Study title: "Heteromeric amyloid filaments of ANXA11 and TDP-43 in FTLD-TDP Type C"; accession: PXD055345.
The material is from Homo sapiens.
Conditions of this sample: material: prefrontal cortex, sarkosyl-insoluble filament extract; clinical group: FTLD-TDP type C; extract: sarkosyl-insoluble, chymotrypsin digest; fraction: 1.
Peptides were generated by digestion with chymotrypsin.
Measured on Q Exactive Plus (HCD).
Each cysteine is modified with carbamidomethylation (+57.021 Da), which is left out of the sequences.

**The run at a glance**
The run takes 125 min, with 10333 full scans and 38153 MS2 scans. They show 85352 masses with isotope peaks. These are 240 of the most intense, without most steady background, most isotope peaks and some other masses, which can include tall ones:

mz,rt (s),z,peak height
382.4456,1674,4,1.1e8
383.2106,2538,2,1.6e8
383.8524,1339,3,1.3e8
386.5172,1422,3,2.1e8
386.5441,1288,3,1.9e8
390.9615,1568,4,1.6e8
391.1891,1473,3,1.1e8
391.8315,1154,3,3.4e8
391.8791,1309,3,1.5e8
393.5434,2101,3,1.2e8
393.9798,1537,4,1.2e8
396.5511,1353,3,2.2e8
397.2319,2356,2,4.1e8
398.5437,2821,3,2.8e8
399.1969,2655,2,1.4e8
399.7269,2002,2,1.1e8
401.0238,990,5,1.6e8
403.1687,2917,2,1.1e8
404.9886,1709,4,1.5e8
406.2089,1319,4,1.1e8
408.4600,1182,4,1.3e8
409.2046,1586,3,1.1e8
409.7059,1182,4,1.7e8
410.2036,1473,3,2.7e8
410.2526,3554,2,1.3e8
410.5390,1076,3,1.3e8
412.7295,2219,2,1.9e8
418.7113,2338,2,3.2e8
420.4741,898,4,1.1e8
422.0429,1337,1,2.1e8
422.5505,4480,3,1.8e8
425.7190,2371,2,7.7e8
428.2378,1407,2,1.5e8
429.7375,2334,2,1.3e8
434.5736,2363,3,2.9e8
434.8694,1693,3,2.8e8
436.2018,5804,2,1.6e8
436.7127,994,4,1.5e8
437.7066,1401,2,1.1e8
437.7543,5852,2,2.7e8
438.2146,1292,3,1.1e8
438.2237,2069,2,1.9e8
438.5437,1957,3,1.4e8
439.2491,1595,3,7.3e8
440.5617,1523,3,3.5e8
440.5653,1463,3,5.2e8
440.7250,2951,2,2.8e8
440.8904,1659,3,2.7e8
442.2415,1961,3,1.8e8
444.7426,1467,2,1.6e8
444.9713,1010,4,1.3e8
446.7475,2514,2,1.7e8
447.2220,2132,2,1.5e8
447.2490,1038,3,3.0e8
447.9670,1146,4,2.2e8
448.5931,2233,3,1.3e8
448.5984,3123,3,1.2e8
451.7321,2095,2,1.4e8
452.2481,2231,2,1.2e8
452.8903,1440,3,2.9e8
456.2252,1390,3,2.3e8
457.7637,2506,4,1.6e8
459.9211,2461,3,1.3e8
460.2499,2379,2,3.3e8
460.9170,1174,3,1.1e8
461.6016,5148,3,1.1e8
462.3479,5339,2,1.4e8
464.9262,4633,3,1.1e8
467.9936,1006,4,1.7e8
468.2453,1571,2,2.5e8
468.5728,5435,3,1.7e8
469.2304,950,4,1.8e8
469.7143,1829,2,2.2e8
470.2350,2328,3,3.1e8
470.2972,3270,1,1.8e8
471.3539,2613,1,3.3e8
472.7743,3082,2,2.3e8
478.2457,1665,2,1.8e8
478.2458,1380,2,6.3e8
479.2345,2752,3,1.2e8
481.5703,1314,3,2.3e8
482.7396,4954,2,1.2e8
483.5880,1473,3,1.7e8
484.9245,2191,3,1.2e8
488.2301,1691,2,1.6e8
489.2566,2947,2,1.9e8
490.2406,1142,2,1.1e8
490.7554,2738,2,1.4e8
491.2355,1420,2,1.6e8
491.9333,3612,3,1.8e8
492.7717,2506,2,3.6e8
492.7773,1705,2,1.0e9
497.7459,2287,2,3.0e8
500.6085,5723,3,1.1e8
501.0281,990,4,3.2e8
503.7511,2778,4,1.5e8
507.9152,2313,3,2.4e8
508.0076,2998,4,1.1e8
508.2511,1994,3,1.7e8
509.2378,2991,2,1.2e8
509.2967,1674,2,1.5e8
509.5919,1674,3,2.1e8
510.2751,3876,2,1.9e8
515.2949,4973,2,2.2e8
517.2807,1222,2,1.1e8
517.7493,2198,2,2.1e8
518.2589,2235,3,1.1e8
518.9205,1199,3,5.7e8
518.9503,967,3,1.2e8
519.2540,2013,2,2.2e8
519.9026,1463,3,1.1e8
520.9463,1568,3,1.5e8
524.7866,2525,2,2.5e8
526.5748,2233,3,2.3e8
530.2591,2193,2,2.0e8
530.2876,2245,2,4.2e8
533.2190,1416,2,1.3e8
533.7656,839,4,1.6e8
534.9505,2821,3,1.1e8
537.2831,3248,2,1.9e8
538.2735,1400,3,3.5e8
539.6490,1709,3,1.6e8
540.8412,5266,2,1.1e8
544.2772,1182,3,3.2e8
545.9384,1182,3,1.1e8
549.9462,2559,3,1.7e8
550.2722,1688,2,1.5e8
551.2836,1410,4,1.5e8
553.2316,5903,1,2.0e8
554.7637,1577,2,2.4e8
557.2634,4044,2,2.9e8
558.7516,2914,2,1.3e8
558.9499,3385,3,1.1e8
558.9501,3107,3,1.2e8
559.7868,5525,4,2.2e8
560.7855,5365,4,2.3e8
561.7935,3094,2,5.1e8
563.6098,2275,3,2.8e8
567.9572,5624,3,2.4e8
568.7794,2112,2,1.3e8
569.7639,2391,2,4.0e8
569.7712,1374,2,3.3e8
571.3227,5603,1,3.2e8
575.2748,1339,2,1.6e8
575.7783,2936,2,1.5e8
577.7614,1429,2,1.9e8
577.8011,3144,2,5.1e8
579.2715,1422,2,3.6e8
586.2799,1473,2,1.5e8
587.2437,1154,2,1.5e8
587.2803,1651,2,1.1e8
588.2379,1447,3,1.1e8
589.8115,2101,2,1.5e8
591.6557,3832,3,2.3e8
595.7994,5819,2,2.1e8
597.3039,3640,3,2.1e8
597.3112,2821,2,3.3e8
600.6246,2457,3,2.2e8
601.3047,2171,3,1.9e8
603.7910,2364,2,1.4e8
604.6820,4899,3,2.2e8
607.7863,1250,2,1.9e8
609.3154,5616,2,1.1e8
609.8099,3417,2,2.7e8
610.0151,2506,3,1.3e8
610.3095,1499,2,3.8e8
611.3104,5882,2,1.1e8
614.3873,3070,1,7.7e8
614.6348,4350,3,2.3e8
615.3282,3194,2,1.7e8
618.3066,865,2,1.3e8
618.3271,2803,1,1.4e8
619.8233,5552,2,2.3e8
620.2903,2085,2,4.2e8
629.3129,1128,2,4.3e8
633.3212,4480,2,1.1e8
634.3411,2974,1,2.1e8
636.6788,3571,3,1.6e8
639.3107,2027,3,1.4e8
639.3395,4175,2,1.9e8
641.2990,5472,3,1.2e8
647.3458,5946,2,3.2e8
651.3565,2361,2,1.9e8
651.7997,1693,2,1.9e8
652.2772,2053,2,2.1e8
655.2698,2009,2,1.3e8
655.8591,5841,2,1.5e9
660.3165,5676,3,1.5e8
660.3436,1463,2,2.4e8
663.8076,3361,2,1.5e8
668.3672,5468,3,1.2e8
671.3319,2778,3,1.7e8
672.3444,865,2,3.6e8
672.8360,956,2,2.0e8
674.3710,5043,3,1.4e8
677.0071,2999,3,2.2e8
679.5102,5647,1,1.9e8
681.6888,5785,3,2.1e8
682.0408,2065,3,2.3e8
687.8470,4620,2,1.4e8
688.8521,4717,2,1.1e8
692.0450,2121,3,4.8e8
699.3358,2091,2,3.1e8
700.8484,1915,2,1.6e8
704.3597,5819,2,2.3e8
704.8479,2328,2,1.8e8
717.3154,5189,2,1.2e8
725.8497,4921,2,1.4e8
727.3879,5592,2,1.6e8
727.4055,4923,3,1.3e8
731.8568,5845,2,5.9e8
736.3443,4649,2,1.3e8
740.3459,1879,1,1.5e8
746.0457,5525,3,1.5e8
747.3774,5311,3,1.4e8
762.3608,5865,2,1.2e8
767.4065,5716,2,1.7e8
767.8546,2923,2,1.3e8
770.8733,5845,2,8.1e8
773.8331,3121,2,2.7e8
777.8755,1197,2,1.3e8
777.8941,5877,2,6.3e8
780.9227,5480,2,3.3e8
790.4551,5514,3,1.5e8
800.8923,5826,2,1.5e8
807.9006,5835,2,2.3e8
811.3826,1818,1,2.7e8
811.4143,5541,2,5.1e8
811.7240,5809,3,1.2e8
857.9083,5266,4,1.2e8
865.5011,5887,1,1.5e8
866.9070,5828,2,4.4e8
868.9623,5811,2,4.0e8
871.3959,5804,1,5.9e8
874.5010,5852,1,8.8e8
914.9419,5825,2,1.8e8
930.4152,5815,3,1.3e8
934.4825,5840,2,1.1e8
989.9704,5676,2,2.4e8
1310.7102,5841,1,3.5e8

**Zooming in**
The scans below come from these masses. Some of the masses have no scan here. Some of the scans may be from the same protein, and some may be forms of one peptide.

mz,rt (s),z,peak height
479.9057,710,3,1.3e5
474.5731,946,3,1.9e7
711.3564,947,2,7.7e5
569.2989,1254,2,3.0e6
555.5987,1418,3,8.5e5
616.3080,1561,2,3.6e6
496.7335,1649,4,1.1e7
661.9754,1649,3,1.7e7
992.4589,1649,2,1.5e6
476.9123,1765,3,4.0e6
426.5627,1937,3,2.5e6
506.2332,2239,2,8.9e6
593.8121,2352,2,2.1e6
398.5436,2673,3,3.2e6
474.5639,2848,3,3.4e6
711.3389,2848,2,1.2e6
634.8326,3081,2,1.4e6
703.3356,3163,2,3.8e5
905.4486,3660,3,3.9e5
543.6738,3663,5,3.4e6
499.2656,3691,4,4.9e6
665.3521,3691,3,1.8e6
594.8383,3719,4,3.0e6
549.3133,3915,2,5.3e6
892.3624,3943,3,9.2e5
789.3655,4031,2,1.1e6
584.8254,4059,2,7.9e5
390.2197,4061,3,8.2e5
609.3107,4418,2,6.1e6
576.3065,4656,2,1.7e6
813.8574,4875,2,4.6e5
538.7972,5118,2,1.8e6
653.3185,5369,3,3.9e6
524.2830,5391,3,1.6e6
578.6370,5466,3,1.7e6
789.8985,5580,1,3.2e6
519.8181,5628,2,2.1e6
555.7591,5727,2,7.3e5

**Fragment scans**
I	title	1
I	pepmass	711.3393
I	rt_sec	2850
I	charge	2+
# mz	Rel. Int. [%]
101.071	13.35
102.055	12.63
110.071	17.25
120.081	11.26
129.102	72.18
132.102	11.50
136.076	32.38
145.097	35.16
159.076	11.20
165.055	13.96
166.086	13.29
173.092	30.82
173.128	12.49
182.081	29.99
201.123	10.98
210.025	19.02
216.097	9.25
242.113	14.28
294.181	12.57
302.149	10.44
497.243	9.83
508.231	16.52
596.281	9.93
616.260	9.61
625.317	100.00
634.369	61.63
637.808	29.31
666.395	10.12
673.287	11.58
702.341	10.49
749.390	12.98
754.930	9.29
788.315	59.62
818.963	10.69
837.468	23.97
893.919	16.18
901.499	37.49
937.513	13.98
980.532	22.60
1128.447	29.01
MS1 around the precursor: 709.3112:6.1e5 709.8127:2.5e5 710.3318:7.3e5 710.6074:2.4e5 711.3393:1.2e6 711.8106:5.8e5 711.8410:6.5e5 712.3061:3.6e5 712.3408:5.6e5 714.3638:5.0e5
Peptide: GDSARADDARQLF, probability 90%
Source protein: Guanine nucleotide-binding protein G(i) subunit alpha-1 (GNAI1, P63096)
Fragment matches:
immonium Q	101.07
immonium F	120.08
y1+	166.09
b10++	508.23
y11++	625.32
y5+	634.37
b7+	673.29
p-H2O++	702.34
y6+	749.39
b8+	788.32

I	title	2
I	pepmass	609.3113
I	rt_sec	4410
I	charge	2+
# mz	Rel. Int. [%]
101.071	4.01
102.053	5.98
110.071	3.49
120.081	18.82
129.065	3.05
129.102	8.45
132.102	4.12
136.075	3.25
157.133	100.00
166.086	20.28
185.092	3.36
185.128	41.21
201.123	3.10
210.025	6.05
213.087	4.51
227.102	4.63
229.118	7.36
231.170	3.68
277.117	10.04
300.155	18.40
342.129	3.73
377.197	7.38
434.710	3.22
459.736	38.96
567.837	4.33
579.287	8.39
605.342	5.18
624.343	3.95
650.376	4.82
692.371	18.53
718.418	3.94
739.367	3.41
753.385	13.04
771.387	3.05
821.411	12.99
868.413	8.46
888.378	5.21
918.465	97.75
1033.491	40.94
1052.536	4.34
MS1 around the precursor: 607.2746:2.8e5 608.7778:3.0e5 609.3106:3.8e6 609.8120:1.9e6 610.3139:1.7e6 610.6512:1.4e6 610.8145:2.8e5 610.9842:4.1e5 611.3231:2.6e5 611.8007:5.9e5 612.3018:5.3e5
Peptide: AIDPELRGAEF, probability 99%
Source protein: Hormone-sensitive lipase (LIPE, Q05469)
Fragment matches:
int GA-CO	101.07
immonium F	120.08
int GA	129.07
a2+	157.13
y1+	166.09
int DP-CO	185.09
b2+	185.13
int ID-CO	201.12
int DP	213.09
int PE	227.10
int ID	229.12
y2-H2O+	277.12
b3+	300.16
int DPE	342.13
y8++	459.74
y5+	579.29
int PELRGA	624.34
y6+	692.37
y7+	821.41
y8+	918.47
y9+	1033.49
b10+	1052.54

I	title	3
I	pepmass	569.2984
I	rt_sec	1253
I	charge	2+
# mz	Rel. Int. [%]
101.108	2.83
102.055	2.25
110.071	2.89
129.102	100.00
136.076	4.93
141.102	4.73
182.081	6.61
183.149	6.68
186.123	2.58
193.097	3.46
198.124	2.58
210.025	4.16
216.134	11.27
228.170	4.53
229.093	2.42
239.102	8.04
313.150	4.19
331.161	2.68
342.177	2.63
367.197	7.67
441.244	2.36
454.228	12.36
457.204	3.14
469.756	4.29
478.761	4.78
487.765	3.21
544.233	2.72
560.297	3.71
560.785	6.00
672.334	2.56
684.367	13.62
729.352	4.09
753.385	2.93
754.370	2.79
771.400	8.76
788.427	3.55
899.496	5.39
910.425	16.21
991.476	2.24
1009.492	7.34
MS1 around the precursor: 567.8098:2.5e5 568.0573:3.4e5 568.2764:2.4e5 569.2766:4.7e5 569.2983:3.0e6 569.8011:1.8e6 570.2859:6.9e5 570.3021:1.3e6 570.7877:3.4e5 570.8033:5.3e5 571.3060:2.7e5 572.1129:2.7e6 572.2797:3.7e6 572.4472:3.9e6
Peptide: KVGGNLDSKGY, probability 99%
Source protein: Glutamate receptor 2 (GRIA2, P42262) (or a close relative)
Fragment matches:
a1+	101.11
immonium Y	136.08
y1+	182.08
int KG	186.12
int SK-H2O	198.12
int SK	216.13
b2+	228.17
int GGN	229.09
y2+	239.10
int DSK-H2O	313.15
int DSK	331.16
int GGNL	342.18
y3+	367.20
b9-H2O++	441.24
y4+	454.23
b10-H2O++	469.76
b10++	478.76
p-H2O++	560.30
p-NH3++	560.79
b7+	684.37
b8-H2O+	753.39
b8-NH3+	754.37
b8+	771.40
b9+	899.50
y9+	910.43
y10-H2O+	991.48
y10+	1009.49

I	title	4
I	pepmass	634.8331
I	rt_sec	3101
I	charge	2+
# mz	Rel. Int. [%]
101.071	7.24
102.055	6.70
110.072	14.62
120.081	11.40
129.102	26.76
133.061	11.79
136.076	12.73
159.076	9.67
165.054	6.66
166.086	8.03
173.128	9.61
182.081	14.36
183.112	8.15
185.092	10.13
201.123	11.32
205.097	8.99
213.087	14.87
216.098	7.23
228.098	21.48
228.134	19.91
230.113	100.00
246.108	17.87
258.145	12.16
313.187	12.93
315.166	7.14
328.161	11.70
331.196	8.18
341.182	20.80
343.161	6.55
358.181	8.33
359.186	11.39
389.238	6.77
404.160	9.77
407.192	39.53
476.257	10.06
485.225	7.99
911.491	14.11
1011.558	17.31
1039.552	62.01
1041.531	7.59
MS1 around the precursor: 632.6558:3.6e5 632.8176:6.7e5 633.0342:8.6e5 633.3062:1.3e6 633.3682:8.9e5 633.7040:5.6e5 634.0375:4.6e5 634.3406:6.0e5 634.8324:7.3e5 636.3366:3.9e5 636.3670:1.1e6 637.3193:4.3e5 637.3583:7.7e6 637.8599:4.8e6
Peptide: LNDLDRIAQPN, probability 99%
Source protein: Guanine nucleotide-binding protein G(i) subunit alpha-1 (GNAI1, P63096)
Fragment matches:
immonium Q	101.07
y1+	133.06
y2-NH3+	213.09
b2+	228.13
y2+	230.11
int IAQ	313.19
a3+	315.17
b3+	343.16
b8+	911.49
a9+	1011.56
b9+	1039.55
y9+	1041.53

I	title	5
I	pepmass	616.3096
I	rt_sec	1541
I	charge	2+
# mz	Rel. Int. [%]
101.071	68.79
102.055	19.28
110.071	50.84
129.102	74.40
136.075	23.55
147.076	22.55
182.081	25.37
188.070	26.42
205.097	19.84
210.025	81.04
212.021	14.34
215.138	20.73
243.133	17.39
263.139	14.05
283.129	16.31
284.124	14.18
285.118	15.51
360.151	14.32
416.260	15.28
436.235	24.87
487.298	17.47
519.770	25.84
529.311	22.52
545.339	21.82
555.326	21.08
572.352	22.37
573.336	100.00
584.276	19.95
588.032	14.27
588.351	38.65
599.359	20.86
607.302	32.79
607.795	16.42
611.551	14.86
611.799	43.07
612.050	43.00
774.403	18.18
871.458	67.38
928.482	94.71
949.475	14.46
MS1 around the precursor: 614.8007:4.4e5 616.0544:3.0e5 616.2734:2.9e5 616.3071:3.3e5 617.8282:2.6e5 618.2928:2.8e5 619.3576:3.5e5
Peptide: SSQGPGETAQRL at M+1, probability 99%
Source protein: Hormone-sensitive lipase (LIPE, Q05469)
Fragment matches:
immonium Q	101.07
immonium E	102.06
a2+	147.08
int PGE	284.12
b3-H2O+	285.12
b4+	360.15
y3+	416.26
y8++	436.24
y4+	487.30
y10-H2O++	519.77
y5+	588.35
y7+	774.40
y8+	871.46
y9+	928.48

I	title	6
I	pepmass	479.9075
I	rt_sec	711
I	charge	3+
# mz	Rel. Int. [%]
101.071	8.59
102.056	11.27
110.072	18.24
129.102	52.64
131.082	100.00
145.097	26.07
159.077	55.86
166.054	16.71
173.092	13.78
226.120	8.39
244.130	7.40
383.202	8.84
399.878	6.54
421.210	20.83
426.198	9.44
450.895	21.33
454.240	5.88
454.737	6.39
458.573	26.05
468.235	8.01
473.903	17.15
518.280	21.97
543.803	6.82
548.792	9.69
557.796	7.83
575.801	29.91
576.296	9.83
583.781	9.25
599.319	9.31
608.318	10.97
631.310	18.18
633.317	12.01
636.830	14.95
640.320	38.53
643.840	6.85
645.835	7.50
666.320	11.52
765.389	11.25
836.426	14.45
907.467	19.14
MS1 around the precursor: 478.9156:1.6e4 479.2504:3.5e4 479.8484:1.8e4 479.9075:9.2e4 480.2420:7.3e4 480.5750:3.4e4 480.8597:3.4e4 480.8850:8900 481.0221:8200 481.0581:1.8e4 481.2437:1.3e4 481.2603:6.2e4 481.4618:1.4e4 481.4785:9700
Peptide: SAEDKAAVERSKM(+15.99), probability 90%
Source protein: Guanine nucleotide-binding protein G(i) subunit alpha-1 (GNAI1, P63096) (or a close relative)
Fragment matches:
immonium E	102.06
a2+	131.08
b2+	159.08
y1+	166.05
int DK	244.13
y6++	383.20
y12+++	450.90
y8++	454.24
p-CH4SO+++	458.57
p-H2O+++	473.90
y9++	518.28
y10-CH4SO++	543.80
y10++	575.80
y11-CH4SO++	608.32
y11-H2O++	631.31
b12++	636.83
y11++	640.32
y5+	666.32
y6+	765.39
y7+	836.43
y8+	907.47

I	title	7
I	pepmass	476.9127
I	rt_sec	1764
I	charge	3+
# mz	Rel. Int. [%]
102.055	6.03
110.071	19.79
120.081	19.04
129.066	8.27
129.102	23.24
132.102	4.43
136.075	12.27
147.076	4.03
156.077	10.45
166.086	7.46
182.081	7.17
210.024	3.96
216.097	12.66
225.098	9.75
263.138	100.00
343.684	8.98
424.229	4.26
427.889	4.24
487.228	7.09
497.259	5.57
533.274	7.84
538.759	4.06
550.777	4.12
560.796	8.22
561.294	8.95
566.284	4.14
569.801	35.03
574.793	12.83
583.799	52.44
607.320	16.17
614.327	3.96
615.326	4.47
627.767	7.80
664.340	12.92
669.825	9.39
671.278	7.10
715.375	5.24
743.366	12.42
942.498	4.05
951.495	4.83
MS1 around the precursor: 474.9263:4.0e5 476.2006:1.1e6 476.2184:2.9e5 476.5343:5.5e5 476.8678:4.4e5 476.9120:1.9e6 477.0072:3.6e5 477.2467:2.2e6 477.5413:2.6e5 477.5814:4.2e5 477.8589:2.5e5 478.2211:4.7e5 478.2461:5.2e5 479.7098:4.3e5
Peptide: TNIREEAKSHPF, probability 99%
Source protein: Lysophosphatidylserine lipase ABHD12 (ABHD12, Q8N2K0)
Fragment matches:
immonium E	102.06
immonium H	110.07
immonium F	120.08
y1+	166.09
b2+	216.10
int SH	225.10
y2+	263.14
y6++	343.68
int AKSH	424.23
y4+	487.23
y9++	550.78
b10-H2O++	574.79
b10++	583.80
y10++	607.32
b5+	614.33
y5+	615.33
y11++	664.34
a6+	715.38
b6+	743.37
b8+	942.50

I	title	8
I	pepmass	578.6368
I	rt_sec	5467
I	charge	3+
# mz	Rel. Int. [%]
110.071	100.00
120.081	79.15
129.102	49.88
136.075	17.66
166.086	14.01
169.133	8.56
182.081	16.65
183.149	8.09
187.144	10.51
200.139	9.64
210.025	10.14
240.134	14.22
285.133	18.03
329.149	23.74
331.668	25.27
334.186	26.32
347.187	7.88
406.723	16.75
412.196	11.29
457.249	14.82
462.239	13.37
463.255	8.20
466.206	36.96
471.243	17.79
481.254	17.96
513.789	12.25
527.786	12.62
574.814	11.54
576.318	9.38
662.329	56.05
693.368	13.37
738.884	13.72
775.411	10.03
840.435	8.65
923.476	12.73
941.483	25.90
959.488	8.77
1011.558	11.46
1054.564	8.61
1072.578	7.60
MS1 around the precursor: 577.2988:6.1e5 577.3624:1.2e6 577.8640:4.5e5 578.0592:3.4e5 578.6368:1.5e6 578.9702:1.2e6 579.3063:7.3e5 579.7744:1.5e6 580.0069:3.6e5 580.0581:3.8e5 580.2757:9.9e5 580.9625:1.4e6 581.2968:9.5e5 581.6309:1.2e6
Peptide: EKARPEFTLPVHFY, probability 90%
Source protein: Glycogen phosphorylase, muscle form (PYGM, P11217)
Fragment matches:
immonium H	110.07
immonium F	120.08
immonium Y	136.08
y1+	182.08
int KA	200.14
b2-H2O+	240.13
int HF	285.13
y2+	329.15
y5++	331.67
int PVH	334.19
b6-H2O++	347.19
y3+	466.21
b8-H2O++	471.24
int PVHF	481.25
b9-H2O++	527.79
b10-H2O++	576.32
y5+	662.33
b6-H2O+	693.37
y12++	738.88
y6+	775.41
b7-H2O+	840.44
b8-H2O+	941.48
b8+	959.49
b9-H2O+	1054.56
b9+	1072.58

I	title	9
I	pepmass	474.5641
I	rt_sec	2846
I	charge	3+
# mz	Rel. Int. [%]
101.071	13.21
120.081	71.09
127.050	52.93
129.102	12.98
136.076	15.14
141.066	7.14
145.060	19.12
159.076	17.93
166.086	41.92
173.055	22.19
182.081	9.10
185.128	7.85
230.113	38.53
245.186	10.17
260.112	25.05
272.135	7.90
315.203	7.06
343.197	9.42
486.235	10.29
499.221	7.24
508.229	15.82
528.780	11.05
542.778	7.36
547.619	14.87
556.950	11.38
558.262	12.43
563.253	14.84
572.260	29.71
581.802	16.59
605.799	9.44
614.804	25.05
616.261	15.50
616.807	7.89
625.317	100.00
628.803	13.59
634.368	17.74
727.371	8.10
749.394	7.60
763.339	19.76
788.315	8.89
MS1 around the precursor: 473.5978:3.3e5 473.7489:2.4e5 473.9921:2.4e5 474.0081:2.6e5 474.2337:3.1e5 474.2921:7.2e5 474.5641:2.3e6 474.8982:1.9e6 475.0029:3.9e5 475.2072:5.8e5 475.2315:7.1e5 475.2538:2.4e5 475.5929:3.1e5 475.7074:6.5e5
Same neutral mass as scan 1, in a different charge state and at about the same time. Recurring here: scan 1's b8+, b10++, y1+, y5+, y6+ and y11++.
Peptide: GDSARADDARQLF, probability 99%
Source protein: Guanine nucleotide-binding protein G(i) subunit alpha-1 (GNAI1, P63096)
Fragment matches:
immonium Q	101.07
immonium F	120.08
int SA-H2O	141.07
a2+	145.06
int SA	159.08
y1+	166.09
b2+	173.06
b10-H2O++	499.22
b10++	508.23
b6+	558.26
b11-H2O++	563.25
b11++	572.26
y10++	581.80
y11-NH3++	616.81
y11++	625.32
b12++	628.80
y5+	634.37
y6+	749.39
b8+	788.32

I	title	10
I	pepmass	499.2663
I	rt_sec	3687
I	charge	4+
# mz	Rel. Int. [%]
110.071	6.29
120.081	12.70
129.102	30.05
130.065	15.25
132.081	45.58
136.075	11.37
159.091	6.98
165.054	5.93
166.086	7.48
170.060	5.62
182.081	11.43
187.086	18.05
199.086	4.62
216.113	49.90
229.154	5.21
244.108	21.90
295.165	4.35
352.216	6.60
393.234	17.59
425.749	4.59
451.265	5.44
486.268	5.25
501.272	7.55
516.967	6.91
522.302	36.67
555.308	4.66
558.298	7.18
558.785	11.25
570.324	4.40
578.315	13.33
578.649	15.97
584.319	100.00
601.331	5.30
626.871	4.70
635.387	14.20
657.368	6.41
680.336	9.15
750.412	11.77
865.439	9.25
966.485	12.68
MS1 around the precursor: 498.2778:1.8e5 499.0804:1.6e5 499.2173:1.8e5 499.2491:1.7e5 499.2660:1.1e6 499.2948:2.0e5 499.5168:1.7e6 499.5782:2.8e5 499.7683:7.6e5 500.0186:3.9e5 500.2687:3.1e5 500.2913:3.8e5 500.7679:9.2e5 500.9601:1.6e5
Peptide: GWSDRAKVKTDDIARIY, probability 99%
Source protein: Protein FAM98B (FAM98B, Q52LJ0)
Fragment matches:
immonium Y	136.08
immonium W	159.09
y1+	182.08
a2+	216.11
b2+	244.11
y2+	295.17
y3+	451.27
y13+++	516.97
y4+	522.30
y14+++	555.31
y15+++	584.32
y5+	635.39
b12++	680.34
y6+	750.41
y7+	865.44
y8+	966.49

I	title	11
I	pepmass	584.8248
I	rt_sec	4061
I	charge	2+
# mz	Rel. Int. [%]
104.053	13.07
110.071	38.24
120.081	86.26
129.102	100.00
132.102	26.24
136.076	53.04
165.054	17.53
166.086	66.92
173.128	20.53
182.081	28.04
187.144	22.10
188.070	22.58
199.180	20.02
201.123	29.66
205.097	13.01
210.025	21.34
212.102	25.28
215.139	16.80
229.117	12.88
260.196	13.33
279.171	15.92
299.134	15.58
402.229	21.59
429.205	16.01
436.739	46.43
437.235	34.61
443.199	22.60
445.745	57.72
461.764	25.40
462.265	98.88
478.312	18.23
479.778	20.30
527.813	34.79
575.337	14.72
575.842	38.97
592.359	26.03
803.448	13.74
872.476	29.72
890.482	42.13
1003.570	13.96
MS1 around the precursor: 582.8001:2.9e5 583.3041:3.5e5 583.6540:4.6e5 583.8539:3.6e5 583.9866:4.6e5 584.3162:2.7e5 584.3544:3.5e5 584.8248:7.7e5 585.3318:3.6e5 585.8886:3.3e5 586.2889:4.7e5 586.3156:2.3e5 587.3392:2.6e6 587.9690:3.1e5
Peptide: KVHINPNSLF, probability 99%
Source protein: Glycogen phosphorylase, muscle form (PYGM, P11217)
Fragment matches:
immonium H	110.07
immonium F	120.08
y1+	166.09
int SL-CO	173.13
int SL	201.12
int NP	212.10
y2+	279.17
int PNS	299.13
b7++	402.23
b8-H2O++	436.74
b8-NH3++	437.24
b8++	445.75
b4+	478.31
b5+	592.36
b7+	803.45
b8-H2O+	872.48
b8+	890.48
b9+	1003.57

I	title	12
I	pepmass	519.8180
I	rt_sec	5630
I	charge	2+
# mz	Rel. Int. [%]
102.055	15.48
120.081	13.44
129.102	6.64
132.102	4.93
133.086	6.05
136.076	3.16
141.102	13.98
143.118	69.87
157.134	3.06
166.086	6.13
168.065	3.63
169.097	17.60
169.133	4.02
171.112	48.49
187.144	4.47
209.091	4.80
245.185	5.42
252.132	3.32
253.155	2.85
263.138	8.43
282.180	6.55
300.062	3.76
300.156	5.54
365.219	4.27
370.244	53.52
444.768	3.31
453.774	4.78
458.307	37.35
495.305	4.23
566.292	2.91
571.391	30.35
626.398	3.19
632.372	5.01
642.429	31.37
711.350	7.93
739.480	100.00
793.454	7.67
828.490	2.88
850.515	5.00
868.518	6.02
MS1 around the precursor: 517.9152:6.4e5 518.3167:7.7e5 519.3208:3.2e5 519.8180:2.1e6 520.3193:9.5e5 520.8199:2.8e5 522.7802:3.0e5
Peptide: GLEPALGRLL, probability 99%
Source protein: Hormone-sensitive lipase (LIPE, Q05469)
Fragment matches:
immonium E	102.06
y1+	132.10
int PA-CO	141.10
a2+	143.12
int PA	169.10
b2+	171.11
y2+	245.19
int PAL	282.18
b3+	300.16
y7++	370.24
y4+	458.31
int PALGR	495.31
y5+	571.39
y6+	642.43
y7+	739.48
y8-H2O+	850.52
y8+	868.52

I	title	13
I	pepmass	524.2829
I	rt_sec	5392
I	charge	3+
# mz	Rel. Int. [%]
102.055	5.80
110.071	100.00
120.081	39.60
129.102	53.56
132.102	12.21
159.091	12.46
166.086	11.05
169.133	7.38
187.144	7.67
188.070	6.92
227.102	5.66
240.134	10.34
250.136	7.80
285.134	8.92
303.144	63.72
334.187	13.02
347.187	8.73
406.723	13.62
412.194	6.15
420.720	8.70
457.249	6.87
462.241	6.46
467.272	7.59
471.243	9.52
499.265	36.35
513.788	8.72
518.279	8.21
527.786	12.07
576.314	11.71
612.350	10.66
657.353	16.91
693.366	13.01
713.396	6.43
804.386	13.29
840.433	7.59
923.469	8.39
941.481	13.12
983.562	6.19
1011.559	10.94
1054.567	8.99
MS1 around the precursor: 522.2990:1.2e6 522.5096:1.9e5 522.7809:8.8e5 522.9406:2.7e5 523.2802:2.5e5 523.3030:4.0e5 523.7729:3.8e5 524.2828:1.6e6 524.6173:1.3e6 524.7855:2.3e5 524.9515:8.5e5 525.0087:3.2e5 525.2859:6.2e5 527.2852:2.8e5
Compared with scan 8, the neutral mass is about 163.06 Da lighter. Moved by the same mass, divided by the ion's charge: that scan's y2+ to 166.09 (y1+ here), y3+ to 303.14 (y2+ here), y5+ to 499.27 (y4+ here), y5++ to 250.14 (y4++ here), y6+ to 612.35 (y5+ here).
Peptide: EKARPEFTLPVHF, probability 99%
Source protein: Glycogen phosphorylase, muscle form (PYGM, P11217)
Fragment matches:
a1+	102.06
immonium H	110.07
immonium F	120.08
y1+	166.09
int PE	227.10
b2-H2O+	240.13
y4++	250.14
y2-H2O+	285.13
y2+	303.14
int PVH	334.19
b6-H2O++	347.19
b7-H2O++	420.72
b4-H2O+	467.27
b8-H2O++	471.24
y4+	499.27
p-H2O+++	518.28
b9-H2O++	527.79
b10-H2O++	576.31
y5+	612.35
y11++	657.35
b6-H2O+	693.37
y6+	713.40
b7-H2O+	840.43
b8-H2O+	941.48
b9-H2O+	1054.57

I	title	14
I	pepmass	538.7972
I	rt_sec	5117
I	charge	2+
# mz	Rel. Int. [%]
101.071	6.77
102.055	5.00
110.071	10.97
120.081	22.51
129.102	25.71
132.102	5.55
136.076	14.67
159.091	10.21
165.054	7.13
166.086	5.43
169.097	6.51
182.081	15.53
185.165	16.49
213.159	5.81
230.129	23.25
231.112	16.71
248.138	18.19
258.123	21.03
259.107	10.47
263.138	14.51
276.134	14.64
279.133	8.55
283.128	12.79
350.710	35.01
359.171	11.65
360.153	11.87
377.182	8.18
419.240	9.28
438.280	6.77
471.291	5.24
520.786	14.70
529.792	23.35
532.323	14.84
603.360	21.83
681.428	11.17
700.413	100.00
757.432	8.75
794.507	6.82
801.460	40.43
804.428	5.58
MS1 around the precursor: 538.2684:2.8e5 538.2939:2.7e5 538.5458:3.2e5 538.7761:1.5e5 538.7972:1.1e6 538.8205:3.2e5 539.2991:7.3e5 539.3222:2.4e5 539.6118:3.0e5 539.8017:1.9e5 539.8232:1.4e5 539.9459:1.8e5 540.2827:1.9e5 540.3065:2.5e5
Peptide: QFTPAIRPF, probability 99%
Source protein: Hormone-sensitive lipase (LIPE, Q05469)
Fragment matches:
a1+	101.07
immonium F	120.08
y1+	166.09
int PA	169.10
a2+	248.14
b2-H2O+	258.12
b2-NH3+	259.11
y2+	263.14
b2+	276.13
y6++	350.71
b3-H2O+	359.17
b3-NH3+	360.15
b3+	377.18
y3+	419.24
int PAIR	438.28
p-H2O++	529.79
y4+	532.32
y5+	603.36
y6+	700.41
y7+	801.46

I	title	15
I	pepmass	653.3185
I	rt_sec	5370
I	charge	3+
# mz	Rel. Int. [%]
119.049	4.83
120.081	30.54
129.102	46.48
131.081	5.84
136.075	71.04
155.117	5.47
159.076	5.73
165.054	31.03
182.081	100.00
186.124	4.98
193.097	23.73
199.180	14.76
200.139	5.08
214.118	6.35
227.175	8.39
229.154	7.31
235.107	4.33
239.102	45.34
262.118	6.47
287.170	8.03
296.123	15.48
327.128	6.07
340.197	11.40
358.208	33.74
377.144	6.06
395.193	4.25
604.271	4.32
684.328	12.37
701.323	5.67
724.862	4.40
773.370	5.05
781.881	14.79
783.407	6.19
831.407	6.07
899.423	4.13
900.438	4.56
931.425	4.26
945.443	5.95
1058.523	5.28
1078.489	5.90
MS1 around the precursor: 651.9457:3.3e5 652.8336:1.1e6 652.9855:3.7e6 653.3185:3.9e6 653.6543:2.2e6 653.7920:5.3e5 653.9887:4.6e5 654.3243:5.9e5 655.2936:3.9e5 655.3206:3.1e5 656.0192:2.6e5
Peptide: SAKAPNDFNLKDFNVGGY at M+1, probability 99%
Source protein: Glycogen phosphorylase, muscle form (PYGM, P11217)
Fragment matches:
immonium F	120.08
a2+	131.08
immonium Y	136.08
b2+	159.08
y1+	182.08
int NV-CO	186.12
int AK	200.14
int NV	214.12
y2+	239.10
int FN	262.12
b3+	287.17
y3+	296.12
int PND	327.13
b4-H2O+	340.20
b4+	358.21
int NDF	377.14
y4+	395.19
b7+	684.33
int PNDFNL	701.32
b13++	724.86
b14-NH3++	773.37
b14++	781.88
y8+	899.42
b9+	945.44
b10+	1058.52

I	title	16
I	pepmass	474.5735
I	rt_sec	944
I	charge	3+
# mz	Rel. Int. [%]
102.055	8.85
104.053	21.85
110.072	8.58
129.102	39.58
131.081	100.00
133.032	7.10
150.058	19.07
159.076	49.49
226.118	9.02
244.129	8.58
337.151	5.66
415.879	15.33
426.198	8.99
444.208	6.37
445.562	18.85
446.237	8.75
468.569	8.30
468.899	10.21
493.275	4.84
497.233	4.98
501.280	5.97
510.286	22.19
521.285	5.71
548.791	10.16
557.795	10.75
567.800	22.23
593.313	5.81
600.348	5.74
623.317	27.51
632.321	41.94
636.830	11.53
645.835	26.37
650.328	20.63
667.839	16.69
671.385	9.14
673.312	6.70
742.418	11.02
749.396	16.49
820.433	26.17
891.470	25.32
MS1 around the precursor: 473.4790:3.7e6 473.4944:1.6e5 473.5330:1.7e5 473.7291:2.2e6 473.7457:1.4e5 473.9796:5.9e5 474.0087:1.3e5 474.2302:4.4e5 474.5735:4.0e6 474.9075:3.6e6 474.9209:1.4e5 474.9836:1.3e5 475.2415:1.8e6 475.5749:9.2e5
Against scan 6, this peptide measures about 16.00 Da lighter. Recurring here: that scan's b2+ and b12++. Moved by the same mass, divided by the ion's charge: that scan's y5+ to 650.33, y6+ to 749.40, y7+ to 820.43, y8+ to 891.47, y8++ to 446.24.
Peptide: SAEDKAAVERSKM, probability 99%
Source protein: Guanine nucleotide-binding protein G(i) subunit alpha-1 (GNAI1, P63096) (or a close relative)
Fragment matches:
immonium E	102.06
immonium M	104.05
a2+	131.08
y1+	150.06
b2+	159.08
int DK	244.13
int AEDK	444.21
y12+++	445.56
y8++	446.24
p-H2O+++	468.57
p-NH3+++	468.90
y9-H2O++	501.28
y9++	510.29
y4+	521.29
y10++	567.80
y11-H2O++	623.32
y11++	632.32
b12++	636.83
y5+	650.33
y12++	667.84
b7+	673.31
y6+	749.40
y7+	820.43
y8+	891.47

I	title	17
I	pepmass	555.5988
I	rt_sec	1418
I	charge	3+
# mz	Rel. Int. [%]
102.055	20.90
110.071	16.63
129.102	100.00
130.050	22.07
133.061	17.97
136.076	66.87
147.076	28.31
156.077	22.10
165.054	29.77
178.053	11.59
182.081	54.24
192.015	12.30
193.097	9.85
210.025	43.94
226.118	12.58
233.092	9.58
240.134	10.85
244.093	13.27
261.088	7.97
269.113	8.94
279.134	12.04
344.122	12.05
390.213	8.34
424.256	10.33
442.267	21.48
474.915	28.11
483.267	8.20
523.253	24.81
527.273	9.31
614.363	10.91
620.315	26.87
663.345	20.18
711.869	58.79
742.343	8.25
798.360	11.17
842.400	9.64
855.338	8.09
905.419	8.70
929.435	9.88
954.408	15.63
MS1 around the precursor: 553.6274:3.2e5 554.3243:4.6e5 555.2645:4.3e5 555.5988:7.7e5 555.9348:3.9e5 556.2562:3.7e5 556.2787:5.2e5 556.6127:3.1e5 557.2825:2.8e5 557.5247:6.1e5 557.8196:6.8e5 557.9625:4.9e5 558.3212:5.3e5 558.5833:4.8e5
Peptide: KAIEPQKEEADENY at M+1, probability 90%
Source protein: Syntaxin-4 (STX4, Q12846)
Fragment matches:
immonium E	102.06
immonium Y	136.08
y1+	182.08
b4-H2O+	424.26
b4+	442.27
b9++	527.27
b11++	620.32

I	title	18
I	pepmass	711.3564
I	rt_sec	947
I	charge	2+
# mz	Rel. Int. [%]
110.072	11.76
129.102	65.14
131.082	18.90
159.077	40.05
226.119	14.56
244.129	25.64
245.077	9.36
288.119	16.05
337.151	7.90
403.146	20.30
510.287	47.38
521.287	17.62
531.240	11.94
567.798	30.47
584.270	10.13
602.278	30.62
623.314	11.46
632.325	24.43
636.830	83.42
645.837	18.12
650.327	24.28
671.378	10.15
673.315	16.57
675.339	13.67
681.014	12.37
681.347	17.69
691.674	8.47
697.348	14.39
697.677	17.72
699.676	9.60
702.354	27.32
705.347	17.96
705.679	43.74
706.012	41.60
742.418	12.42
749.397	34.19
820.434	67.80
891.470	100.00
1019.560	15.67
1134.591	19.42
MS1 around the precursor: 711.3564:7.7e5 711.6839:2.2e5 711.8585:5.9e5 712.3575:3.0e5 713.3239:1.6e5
The same neutral mass as scan 16, at another charge and at about the same time. Recurring here: scan 16's y4+, y5+, y6+, y7+, y8+, y9++, y10++ and y11++.
Peptide: SAEDKAAVERSKM, probability 99%
Source protein: Guanine nucleotide-binding protein G(i) subunit alpha-1 (GNAI1, P63096) (or a close relative)
Fragment matches:
a2+	131.08
b2+	159.08
int DK	244.13
int ED	245.08
b3+	288.12
b4+	403.15
y9++	510.29
y4+	521.29
b5+	531.24
y10++	567.80
b6-H2O+	584.27
b6+	602.28
y11-H2O++	623.31
y11++	632.33
b12++	636.83
y5+	650.33
b7+	673.32
p-H2O++	702.35
y6+	749.40
y7+	820.43
y8+	891.47
y9+	1019.56
y10+	1134.59

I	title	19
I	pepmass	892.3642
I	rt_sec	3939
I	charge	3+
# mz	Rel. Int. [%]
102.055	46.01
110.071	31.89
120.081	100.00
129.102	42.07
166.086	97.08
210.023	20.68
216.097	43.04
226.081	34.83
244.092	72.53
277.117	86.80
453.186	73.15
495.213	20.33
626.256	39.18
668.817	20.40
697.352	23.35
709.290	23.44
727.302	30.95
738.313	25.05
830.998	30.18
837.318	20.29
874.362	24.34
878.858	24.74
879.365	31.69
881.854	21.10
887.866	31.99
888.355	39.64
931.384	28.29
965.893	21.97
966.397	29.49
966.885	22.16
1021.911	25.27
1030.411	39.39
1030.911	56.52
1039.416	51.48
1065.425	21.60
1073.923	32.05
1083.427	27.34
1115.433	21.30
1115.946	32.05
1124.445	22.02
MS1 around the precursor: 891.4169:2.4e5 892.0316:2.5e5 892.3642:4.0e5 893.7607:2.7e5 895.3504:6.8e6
Peptide: EWHTEEFEDGRETQSSESTNEF at M+1, probability 55%
Source protein: Glutamate receptor 2 (GRIA2, P42262), if the peptide is right
Fragment matches:
a1+	102.06
immonium H	110.07
immonium F	120.08
y1+	166.09
int QS	216.10
int NE-H2O	226.08
int NE	244.09
y2-H2O+	277.12
b3+	453.19
y13-H2O++	727.30
b14-H2O++	878.86
b14-NH3++	879.37
b14++	887.87
b15++	931.38
b16-H2O++	965.89
b16-NH3++	966.40
b17-H2O++	1030.41
b17-NH3++	1030.91
b17++	1039.42
b18-H2O++	1073.92
b19-H2O++	1124.45

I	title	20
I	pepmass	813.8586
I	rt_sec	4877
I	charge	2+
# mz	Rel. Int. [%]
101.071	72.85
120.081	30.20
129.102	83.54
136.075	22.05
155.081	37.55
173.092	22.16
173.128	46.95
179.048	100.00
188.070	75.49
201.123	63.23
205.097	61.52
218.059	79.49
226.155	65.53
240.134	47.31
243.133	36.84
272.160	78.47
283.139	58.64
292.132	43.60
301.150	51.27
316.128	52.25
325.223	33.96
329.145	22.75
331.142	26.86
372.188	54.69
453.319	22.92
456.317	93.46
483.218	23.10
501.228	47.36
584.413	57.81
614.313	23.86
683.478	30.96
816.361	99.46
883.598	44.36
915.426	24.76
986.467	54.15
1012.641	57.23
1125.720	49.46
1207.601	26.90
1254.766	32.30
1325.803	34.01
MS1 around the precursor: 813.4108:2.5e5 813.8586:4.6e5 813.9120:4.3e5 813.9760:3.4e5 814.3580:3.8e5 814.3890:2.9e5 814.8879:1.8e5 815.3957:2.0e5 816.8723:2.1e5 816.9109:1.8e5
Peptide: GCLEQVEKGYEEW, probability 90%
Source protein: Alpha-actinin-1 (ACTN1, P12814)
Fragment matches:
immonium Q	101.07
immonium Y	136.08
y1+	205.10
b2+	218.06
y2-H2O+	316.13
b3+	331.14
b7+	816.36

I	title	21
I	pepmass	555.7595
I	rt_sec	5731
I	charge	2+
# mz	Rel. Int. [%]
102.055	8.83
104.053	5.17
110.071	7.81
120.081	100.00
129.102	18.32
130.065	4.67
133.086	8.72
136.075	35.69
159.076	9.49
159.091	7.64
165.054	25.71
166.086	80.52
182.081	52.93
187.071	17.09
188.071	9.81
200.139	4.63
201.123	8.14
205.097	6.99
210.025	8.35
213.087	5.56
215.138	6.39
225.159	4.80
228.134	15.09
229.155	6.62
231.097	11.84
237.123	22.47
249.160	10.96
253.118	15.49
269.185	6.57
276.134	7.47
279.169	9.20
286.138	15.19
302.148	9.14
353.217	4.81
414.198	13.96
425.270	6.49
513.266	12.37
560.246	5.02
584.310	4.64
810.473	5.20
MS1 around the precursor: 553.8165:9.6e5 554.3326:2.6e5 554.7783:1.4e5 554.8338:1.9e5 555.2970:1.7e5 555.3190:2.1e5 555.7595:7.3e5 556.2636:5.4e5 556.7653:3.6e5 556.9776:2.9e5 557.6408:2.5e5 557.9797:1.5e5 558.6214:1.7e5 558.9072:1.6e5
Peptide: DAVQVMTEAF, probability 99%
Source protein: Glutamate receptor 2 (GRIA2, P42262)
Fragment matches:
immonium E	102.06
immonium M	104.05
immonium F	120.08
a2+	159.08
y1+	166.09
b2+	187.07
int VQ-CO	200.14
int TE-H2O	213.09
int VQ	228.13
int TE	231.10
y2+	237.12
b3+	286.14
b4+	414.20
b5+	513.27

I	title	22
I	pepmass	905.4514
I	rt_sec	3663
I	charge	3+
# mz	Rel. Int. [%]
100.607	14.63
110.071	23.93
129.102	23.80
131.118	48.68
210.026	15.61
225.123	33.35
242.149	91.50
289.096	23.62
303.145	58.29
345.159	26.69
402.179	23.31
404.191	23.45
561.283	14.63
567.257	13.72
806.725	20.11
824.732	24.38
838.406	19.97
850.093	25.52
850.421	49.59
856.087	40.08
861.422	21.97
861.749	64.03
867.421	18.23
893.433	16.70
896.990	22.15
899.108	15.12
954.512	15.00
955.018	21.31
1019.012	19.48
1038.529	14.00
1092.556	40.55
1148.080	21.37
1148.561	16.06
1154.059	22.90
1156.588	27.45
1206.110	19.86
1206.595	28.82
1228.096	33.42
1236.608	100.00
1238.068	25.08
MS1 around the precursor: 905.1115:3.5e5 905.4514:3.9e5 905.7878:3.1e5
Peptide: IQCQFEDLNKRKDTKEIYTHF at M+1, probability 99%
Source protein: Guanine nucleotide-binding protein G(i) subunit alpha-1 (GNAI1, P63096)
Fragment matches:
immonium H	110.07
b2-NH3+	225.12
b2+	242.15
int QC	289.10
y2+	303.15
b3+	402.18
y3+	404.19
y4+	567.26
y19+++	824.73
b13++	838.41
y20+++	867.42
y14++	896.99
p-H2O+++	899.11
y15++	954.51
y15++ isotope	955.02
y16++	1019.01
y8+	1038.53
y17++	1092.56
y18-NH3++	1148.08
y18++	1156.59
b19++	1206.11
y19-NH3++	1228.10
y19++	1236.61

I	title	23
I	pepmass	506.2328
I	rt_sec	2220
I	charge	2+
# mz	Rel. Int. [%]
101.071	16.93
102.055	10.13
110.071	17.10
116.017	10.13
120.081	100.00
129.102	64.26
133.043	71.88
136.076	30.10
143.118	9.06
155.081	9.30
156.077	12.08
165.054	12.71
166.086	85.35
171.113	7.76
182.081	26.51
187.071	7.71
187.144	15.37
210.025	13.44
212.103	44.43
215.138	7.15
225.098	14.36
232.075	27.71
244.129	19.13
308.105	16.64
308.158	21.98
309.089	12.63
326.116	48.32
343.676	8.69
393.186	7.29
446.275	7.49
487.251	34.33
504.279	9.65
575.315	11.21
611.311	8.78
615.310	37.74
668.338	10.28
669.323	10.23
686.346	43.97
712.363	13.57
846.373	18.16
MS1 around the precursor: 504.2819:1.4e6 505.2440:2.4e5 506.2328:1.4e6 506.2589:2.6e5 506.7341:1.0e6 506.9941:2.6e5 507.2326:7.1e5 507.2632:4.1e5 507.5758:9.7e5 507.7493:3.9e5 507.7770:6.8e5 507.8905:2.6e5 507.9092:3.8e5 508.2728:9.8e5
Peptide: KDSGVQACF, probability 99%
Source protein: Guanine nucleotide-binding protein G(i) subunit alpha-1 (GNAI1, P63096)
Fragment matches:
immonium Q	101.07
immonium F	120.08
immonium C(cam)	133.04
y1+	166.09
int AC	232.08
b2+	244.13
y2-H2O+	308.11
b6++	308.16
y2+	326.12
b7++	343.68
b5+	487.25
b6+	615.31
b7-H2O+	668.34
b7-NH3+	669.32
b7+	686.35
b8+	846.37

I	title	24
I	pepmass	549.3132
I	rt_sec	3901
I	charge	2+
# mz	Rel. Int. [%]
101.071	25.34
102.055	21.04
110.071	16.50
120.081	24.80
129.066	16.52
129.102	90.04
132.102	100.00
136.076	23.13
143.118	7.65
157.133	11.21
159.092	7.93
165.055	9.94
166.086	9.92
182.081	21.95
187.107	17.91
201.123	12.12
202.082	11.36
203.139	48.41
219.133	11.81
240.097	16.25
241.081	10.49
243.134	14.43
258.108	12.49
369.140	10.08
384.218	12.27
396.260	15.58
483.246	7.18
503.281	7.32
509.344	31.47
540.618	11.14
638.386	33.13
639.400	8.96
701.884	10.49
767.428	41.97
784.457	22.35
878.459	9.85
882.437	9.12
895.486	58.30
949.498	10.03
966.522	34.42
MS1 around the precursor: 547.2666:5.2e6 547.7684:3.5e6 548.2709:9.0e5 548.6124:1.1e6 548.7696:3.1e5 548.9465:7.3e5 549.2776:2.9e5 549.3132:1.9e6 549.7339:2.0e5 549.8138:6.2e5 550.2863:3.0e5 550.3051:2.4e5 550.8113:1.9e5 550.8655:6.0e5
Peptide: KGPLLEEQAL, probability 99%
Source protein: Protein FAM98B (FAM98B, Q52LJ0)
Fragment matches:
immonium Q	101.07
immonium E	102.06
y1+	132.10
y2+	203.14
int EQ-H2O	240.10
int LE	243.13
int EQ	258.11
b7++	384.22
b4+	396.26
b5+	509.34
b6+	638.39
b7+	767.43
b8-NH3+	878.46
b8+	895.49
b9-NH3+	949.50
b9+	966.52

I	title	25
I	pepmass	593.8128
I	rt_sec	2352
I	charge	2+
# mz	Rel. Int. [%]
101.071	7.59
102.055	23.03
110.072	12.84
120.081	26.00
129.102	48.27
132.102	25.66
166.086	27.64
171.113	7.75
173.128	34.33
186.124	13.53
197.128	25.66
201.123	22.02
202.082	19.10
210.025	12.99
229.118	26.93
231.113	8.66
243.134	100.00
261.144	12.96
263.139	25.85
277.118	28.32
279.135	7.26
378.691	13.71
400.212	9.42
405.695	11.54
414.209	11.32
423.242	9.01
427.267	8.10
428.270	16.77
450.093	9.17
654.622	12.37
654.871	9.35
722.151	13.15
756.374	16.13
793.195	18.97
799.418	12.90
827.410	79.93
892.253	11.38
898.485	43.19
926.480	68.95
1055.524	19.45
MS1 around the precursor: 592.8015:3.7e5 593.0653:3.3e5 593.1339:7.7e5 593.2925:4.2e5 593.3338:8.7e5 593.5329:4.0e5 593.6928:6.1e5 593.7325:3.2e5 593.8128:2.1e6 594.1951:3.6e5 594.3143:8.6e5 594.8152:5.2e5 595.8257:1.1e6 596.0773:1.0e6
Peptide: SNVNRNAAVEL, probability 99%
Source protein: Mothers against decapentaplegic homolog 3 (SMAD3, P84022)
Fragment matches:
immonium E	102.06
y1+	132.10
int AV	171.11
int VE-CO	201.12
b2+	202.08
int VE	229.12
y2-H2O+	243.13
y2+	261.14
b7++	378.69
b8-NH3++	405.70
b8++	414.21
b7+	756.37
a8+	799.42
b8+	827.41
a9+	898.49
b9+	926.48
b10+	1055.52

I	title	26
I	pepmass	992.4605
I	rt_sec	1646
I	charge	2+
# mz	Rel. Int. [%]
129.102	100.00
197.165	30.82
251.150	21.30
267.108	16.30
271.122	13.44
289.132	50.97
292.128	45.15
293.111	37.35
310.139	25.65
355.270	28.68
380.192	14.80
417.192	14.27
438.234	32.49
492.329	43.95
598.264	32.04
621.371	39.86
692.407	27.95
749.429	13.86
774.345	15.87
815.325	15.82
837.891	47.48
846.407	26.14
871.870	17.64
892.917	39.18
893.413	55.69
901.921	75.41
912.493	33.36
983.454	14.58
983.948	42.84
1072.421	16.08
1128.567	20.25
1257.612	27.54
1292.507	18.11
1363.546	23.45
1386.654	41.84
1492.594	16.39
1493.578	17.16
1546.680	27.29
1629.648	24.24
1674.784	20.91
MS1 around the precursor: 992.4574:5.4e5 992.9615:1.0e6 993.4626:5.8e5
Peptide: KIIHEAGYSEEECKQY, probability 99%
Source protein: Guanine nucleotide-binding protein G(i) subunit alpha-1 (GNAI1, P63096)
Fragment matches:
int IH	251.15
int HE	267.11
int CK	289.13
y2-H2O+	292.13
y2-NH3+	293.11
y2+	310.14
b3+	355.27
int IHE	380.19
int CKQ	417.19
y3+	438.23
b4+	492.33
y4+	598.26
b5+	621.37
b6+	692.41
b7+	749.43
y13++	815.33
b14++	837.89
y14++	871.87
b15-H2O++	892.92
b15-NH3++	893.41
b15++	901.92
b8+	912.49
p-H2O++	983.45
p-NH3++	983.95
y8+	1072.42
b10+	1128.57
b11+	1257.61
y10+	1292.51
y11+	1363.55
b12+	1386.65
y12+	1492.59
b13+	1546.68
y13+	1629.65
b14+	1674.78

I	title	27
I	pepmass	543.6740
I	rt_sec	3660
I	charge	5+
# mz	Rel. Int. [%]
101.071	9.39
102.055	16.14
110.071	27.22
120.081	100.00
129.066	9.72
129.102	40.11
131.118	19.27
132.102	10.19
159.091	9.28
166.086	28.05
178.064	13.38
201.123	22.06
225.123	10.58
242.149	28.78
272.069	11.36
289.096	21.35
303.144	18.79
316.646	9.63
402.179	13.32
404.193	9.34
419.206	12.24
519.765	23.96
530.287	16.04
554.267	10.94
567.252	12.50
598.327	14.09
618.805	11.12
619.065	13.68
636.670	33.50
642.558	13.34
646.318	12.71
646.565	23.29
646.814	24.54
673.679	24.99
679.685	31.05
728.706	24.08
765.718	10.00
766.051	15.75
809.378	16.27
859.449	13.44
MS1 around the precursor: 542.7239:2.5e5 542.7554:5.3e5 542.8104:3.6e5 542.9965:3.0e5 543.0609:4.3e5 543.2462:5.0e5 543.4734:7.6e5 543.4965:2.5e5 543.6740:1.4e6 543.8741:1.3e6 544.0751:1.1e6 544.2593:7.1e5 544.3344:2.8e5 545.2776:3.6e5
Peptide: IQCQFEDLNKRKDTKEIYTHF at M+1, probability 98%
Source protein: Guanine nucleotide-binding protein G(i) subunit alpha-1 (GNAI1, P63096)
Fragment matches:
immonium Q	101.07
immonium E	102.06
immonium H	110.07
immonium F	120.08
y1+	166.09
b2-NH3+	225.12
b2+	242.15
int QC	289.10
y2+	303.14
b3+	402.18
y3+	404.19
y8++	519.77
y4+	567.25
y14+++	598.33
y15+++	636.67
y16+++	679.69
y17+++	728.71
y6+	809.38

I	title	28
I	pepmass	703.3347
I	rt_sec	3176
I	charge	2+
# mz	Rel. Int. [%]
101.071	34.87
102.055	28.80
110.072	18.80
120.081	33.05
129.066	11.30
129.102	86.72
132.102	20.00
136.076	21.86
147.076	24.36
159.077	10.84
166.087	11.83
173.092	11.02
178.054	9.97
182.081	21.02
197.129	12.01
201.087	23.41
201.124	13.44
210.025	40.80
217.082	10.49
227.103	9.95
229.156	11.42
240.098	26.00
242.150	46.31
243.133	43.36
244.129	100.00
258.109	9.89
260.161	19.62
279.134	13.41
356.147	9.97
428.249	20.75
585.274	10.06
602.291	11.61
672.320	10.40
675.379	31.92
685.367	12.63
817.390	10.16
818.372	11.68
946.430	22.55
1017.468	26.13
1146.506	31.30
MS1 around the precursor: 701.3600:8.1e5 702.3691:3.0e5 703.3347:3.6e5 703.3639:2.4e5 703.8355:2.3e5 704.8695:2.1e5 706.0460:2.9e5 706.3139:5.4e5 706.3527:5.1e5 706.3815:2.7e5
Peptide: KMDLNSEQAEQL, probability 99%
Source protein: Protein FAM98B (FAM98B, Q52LJ0)
Fragment matches:
immonium Q	101.07
immonium E	102.06
y1+	132.10
y2-H2O+	242.15
y2-NH3+	243.13
y2+	260.16
b5-NH3+	585.27
b5+	602.29
b7+	818.37
b8+	946.43
b9+	1017.47
b10+	1146.51

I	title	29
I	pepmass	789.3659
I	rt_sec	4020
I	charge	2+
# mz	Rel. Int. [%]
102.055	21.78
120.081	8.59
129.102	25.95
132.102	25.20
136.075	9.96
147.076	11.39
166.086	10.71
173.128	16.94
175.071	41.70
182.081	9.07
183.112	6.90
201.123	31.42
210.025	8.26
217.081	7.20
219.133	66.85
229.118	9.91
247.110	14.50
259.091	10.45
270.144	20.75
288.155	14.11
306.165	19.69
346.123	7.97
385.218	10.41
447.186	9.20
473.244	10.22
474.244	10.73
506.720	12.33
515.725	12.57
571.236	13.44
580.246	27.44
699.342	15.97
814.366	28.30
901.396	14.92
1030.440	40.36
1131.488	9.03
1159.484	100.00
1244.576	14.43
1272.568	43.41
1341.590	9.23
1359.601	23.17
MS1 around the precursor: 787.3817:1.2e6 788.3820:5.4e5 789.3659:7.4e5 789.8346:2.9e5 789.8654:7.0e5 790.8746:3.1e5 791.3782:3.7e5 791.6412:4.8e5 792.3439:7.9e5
Peptide: DLREGQDSEELSSL, probability 99%
Source protein: Hormone-sensitive lipase (LIPE, Q05469)
Fragment matches:
immonium E	102.06
y1+	132.10
int SS-CO	147.08
int SS	175.07
a2+	201.12
int SE	217.08
y2+	219.13
b2+	229.12
int EE	259.09
y3-H2O+	288.16
y3+	306.17
int SEE	346.12
b3+	385.22
b9-H2O++	506.72
b9++	515.73
b10-H2O++	571.24
b10++	580.25
b6+	699.34
b7+	814.37
b8+	901.40
b9+	1030.44
a10+	1131.49
b10+	1159.48
a11+	1244.58
b11+	1272.57
b12-H2O+	1341.59
b12+	1359.60

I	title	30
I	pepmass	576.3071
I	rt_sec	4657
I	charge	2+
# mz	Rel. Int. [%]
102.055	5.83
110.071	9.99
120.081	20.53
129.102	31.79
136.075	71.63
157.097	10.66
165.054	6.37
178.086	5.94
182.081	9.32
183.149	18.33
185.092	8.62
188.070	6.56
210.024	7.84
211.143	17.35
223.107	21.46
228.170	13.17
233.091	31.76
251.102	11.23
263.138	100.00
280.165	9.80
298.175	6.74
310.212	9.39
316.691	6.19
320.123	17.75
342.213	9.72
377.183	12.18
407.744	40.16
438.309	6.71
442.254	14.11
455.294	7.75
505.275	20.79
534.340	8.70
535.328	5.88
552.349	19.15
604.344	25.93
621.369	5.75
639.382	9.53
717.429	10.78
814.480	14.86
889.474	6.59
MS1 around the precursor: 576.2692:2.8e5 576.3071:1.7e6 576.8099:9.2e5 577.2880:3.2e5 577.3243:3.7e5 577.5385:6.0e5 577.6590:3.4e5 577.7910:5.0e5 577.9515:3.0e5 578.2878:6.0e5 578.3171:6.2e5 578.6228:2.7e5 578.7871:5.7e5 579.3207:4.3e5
Peptide: YSSPIVKNPF, probability 99%
Source protein: Hormone-sensitive lipase (LIPE, Q05469)
Fragment matches:
immonium F	120.08
immonium Y	136.08
int SP-CO	157.10
int PI-CO	183.15
int SP	185.09
int PI	211.14
a2+	223.11
int VK	228.17
b2-H2O+	233.09
b2+	251.10
y2+	263.14
int SPI-H2O	280.17
int SPI	298.18
int PIV	310.21
b3-H2O+	320.12
int VKN	342.21
y3+	377.18
y7++	407.74
int PIVK	438.31
y8-H2O++	442.25
int IVKN	455.29
y4+	505.28
int PIVKN	552.35
y5+	604.34
y6+	717.43
y7+	814.48
b8+	889.47

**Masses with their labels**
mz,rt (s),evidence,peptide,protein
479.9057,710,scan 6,SAEDKAAVERSKM(+15.99),GNAI1 (or a close relative)
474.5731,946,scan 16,SAEDKAAVERSKM,GNAI1 (or a close relative)
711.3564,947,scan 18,SAEDKAAVERSKM,GNAI1 (or a close relative)
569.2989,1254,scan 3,KVGGNLDSKGY,GRIA2 (or a close relative)
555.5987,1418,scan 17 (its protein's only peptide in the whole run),KAIEPQKEEADENY at M+1,STX4 (rests on one peptide)
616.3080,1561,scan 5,SSQGPGETAQRL at M+1,LIPE
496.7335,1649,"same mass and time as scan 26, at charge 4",KIIHEAGYSEEECKQY,GNAI1
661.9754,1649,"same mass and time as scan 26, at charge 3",KIIHEAGYSEEECKQY,GNAI1
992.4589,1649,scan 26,KIIHEAGYSEEECKQY,GNAI1
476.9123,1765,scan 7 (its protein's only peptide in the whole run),TNIREEAKSHPF,ABHD12 (rests on one peptide)
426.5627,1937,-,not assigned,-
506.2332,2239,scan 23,KDSGVQACF,GNAI1
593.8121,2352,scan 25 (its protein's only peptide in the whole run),SNVNRNAAVEL,SMAD3 (rests on one peptide)
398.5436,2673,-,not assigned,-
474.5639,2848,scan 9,GDSARADDARQLF,GNAI1
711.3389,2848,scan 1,GDSARADDARQLF,GNAI1
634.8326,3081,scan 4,LNDLDRIAQPN,GNAI1
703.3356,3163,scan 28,KMDLNSEQAEQL,FAM98B
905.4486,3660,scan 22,IQCQFEDLNKRKDTKEIYTHF at M+1,GNAI1
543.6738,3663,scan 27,IQCQFEDLNKRKDTKEIYTHF at M+1,GNAI1
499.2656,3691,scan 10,GWSDRAKVKTDDIARIY,FAM98B
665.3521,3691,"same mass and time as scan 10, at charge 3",GWSDRAKVKTDDIARIY,FAM98B
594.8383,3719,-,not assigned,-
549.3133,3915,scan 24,KGPLLEEQAL,FAM98B
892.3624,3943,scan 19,EWHTEEFEDGRETQSSESTNEF at M+1 (uncertain),"GRIA2, if the peptide is right"
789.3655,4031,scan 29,DLREGQDSEELSSL,LIPE
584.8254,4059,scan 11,KVHINPNSLF,PYGM
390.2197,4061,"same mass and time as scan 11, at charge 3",KVHINPNSLF,PYGM
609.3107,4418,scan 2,AIDPELRGAEF,LIPE
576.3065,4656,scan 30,YSSPIVKNPF,LIPE
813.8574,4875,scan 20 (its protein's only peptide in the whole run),GCLEQVEKGYEEW,ACTN1 (rests on one peptide)
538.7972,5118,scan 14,QFTPAIRPF,LIPE
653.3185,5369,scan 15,SAKAPNDFNLKDFNVGGY at M+1,PYGM
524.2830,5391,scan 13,EKARPEFTLPVHF,PYGM
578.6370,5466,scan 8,EKARPEFTLPVHFY,PYGM
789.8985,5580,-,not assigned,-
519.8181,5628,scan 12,GLEPALGRLL,LIPE
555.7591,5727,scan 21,DAVQVMTEAF,GRIA2

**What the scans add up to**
- Scans 1, 4, 6, 9, 16, 18, 22, 23, 26 and 27: 6 peptides of Guanine nucleotide-binding protein G(i) subunit alpha-1 (GNAI1, P63096). These scans cover residues 6-18, 54-69, 96-108, 132-140, 156-166 and 303-323 of its 354 residues. 1 of the peptides could also come from a close relative.
- Scans 2, 5, 12, 14, 29 and 30: 6 peptides of Hormone-sensitive lipase (LIPE, Q05469). These scans cover residues 323-334, 347-356, 473-481, 517-527, 609-622 and 960-969 of its 1076 residues.
- Scans 3 and 21: 2 peptides of Glutamate receptor 2 (GRIA2, P42262). These scans cover residues 302-311 and 743-753 of its 883 residues. 1 of the peptides could also come from a close relative. Scan 19 may belong here too.
- Scans 8, 11, 13 and 15: 4 peptides of Glycogen phosphorylase, muscle form (PYGM, P11217). These scans cover residues 191-204, 246-263 and 555-564 of its 842 residues.
- Scans 10, 24 and 28: 3 peptides of Protein FAM98B (FAM98B, Q52LJ0). These scans cover residues 26-35, 196-207 and 237-253 of its 433 residues.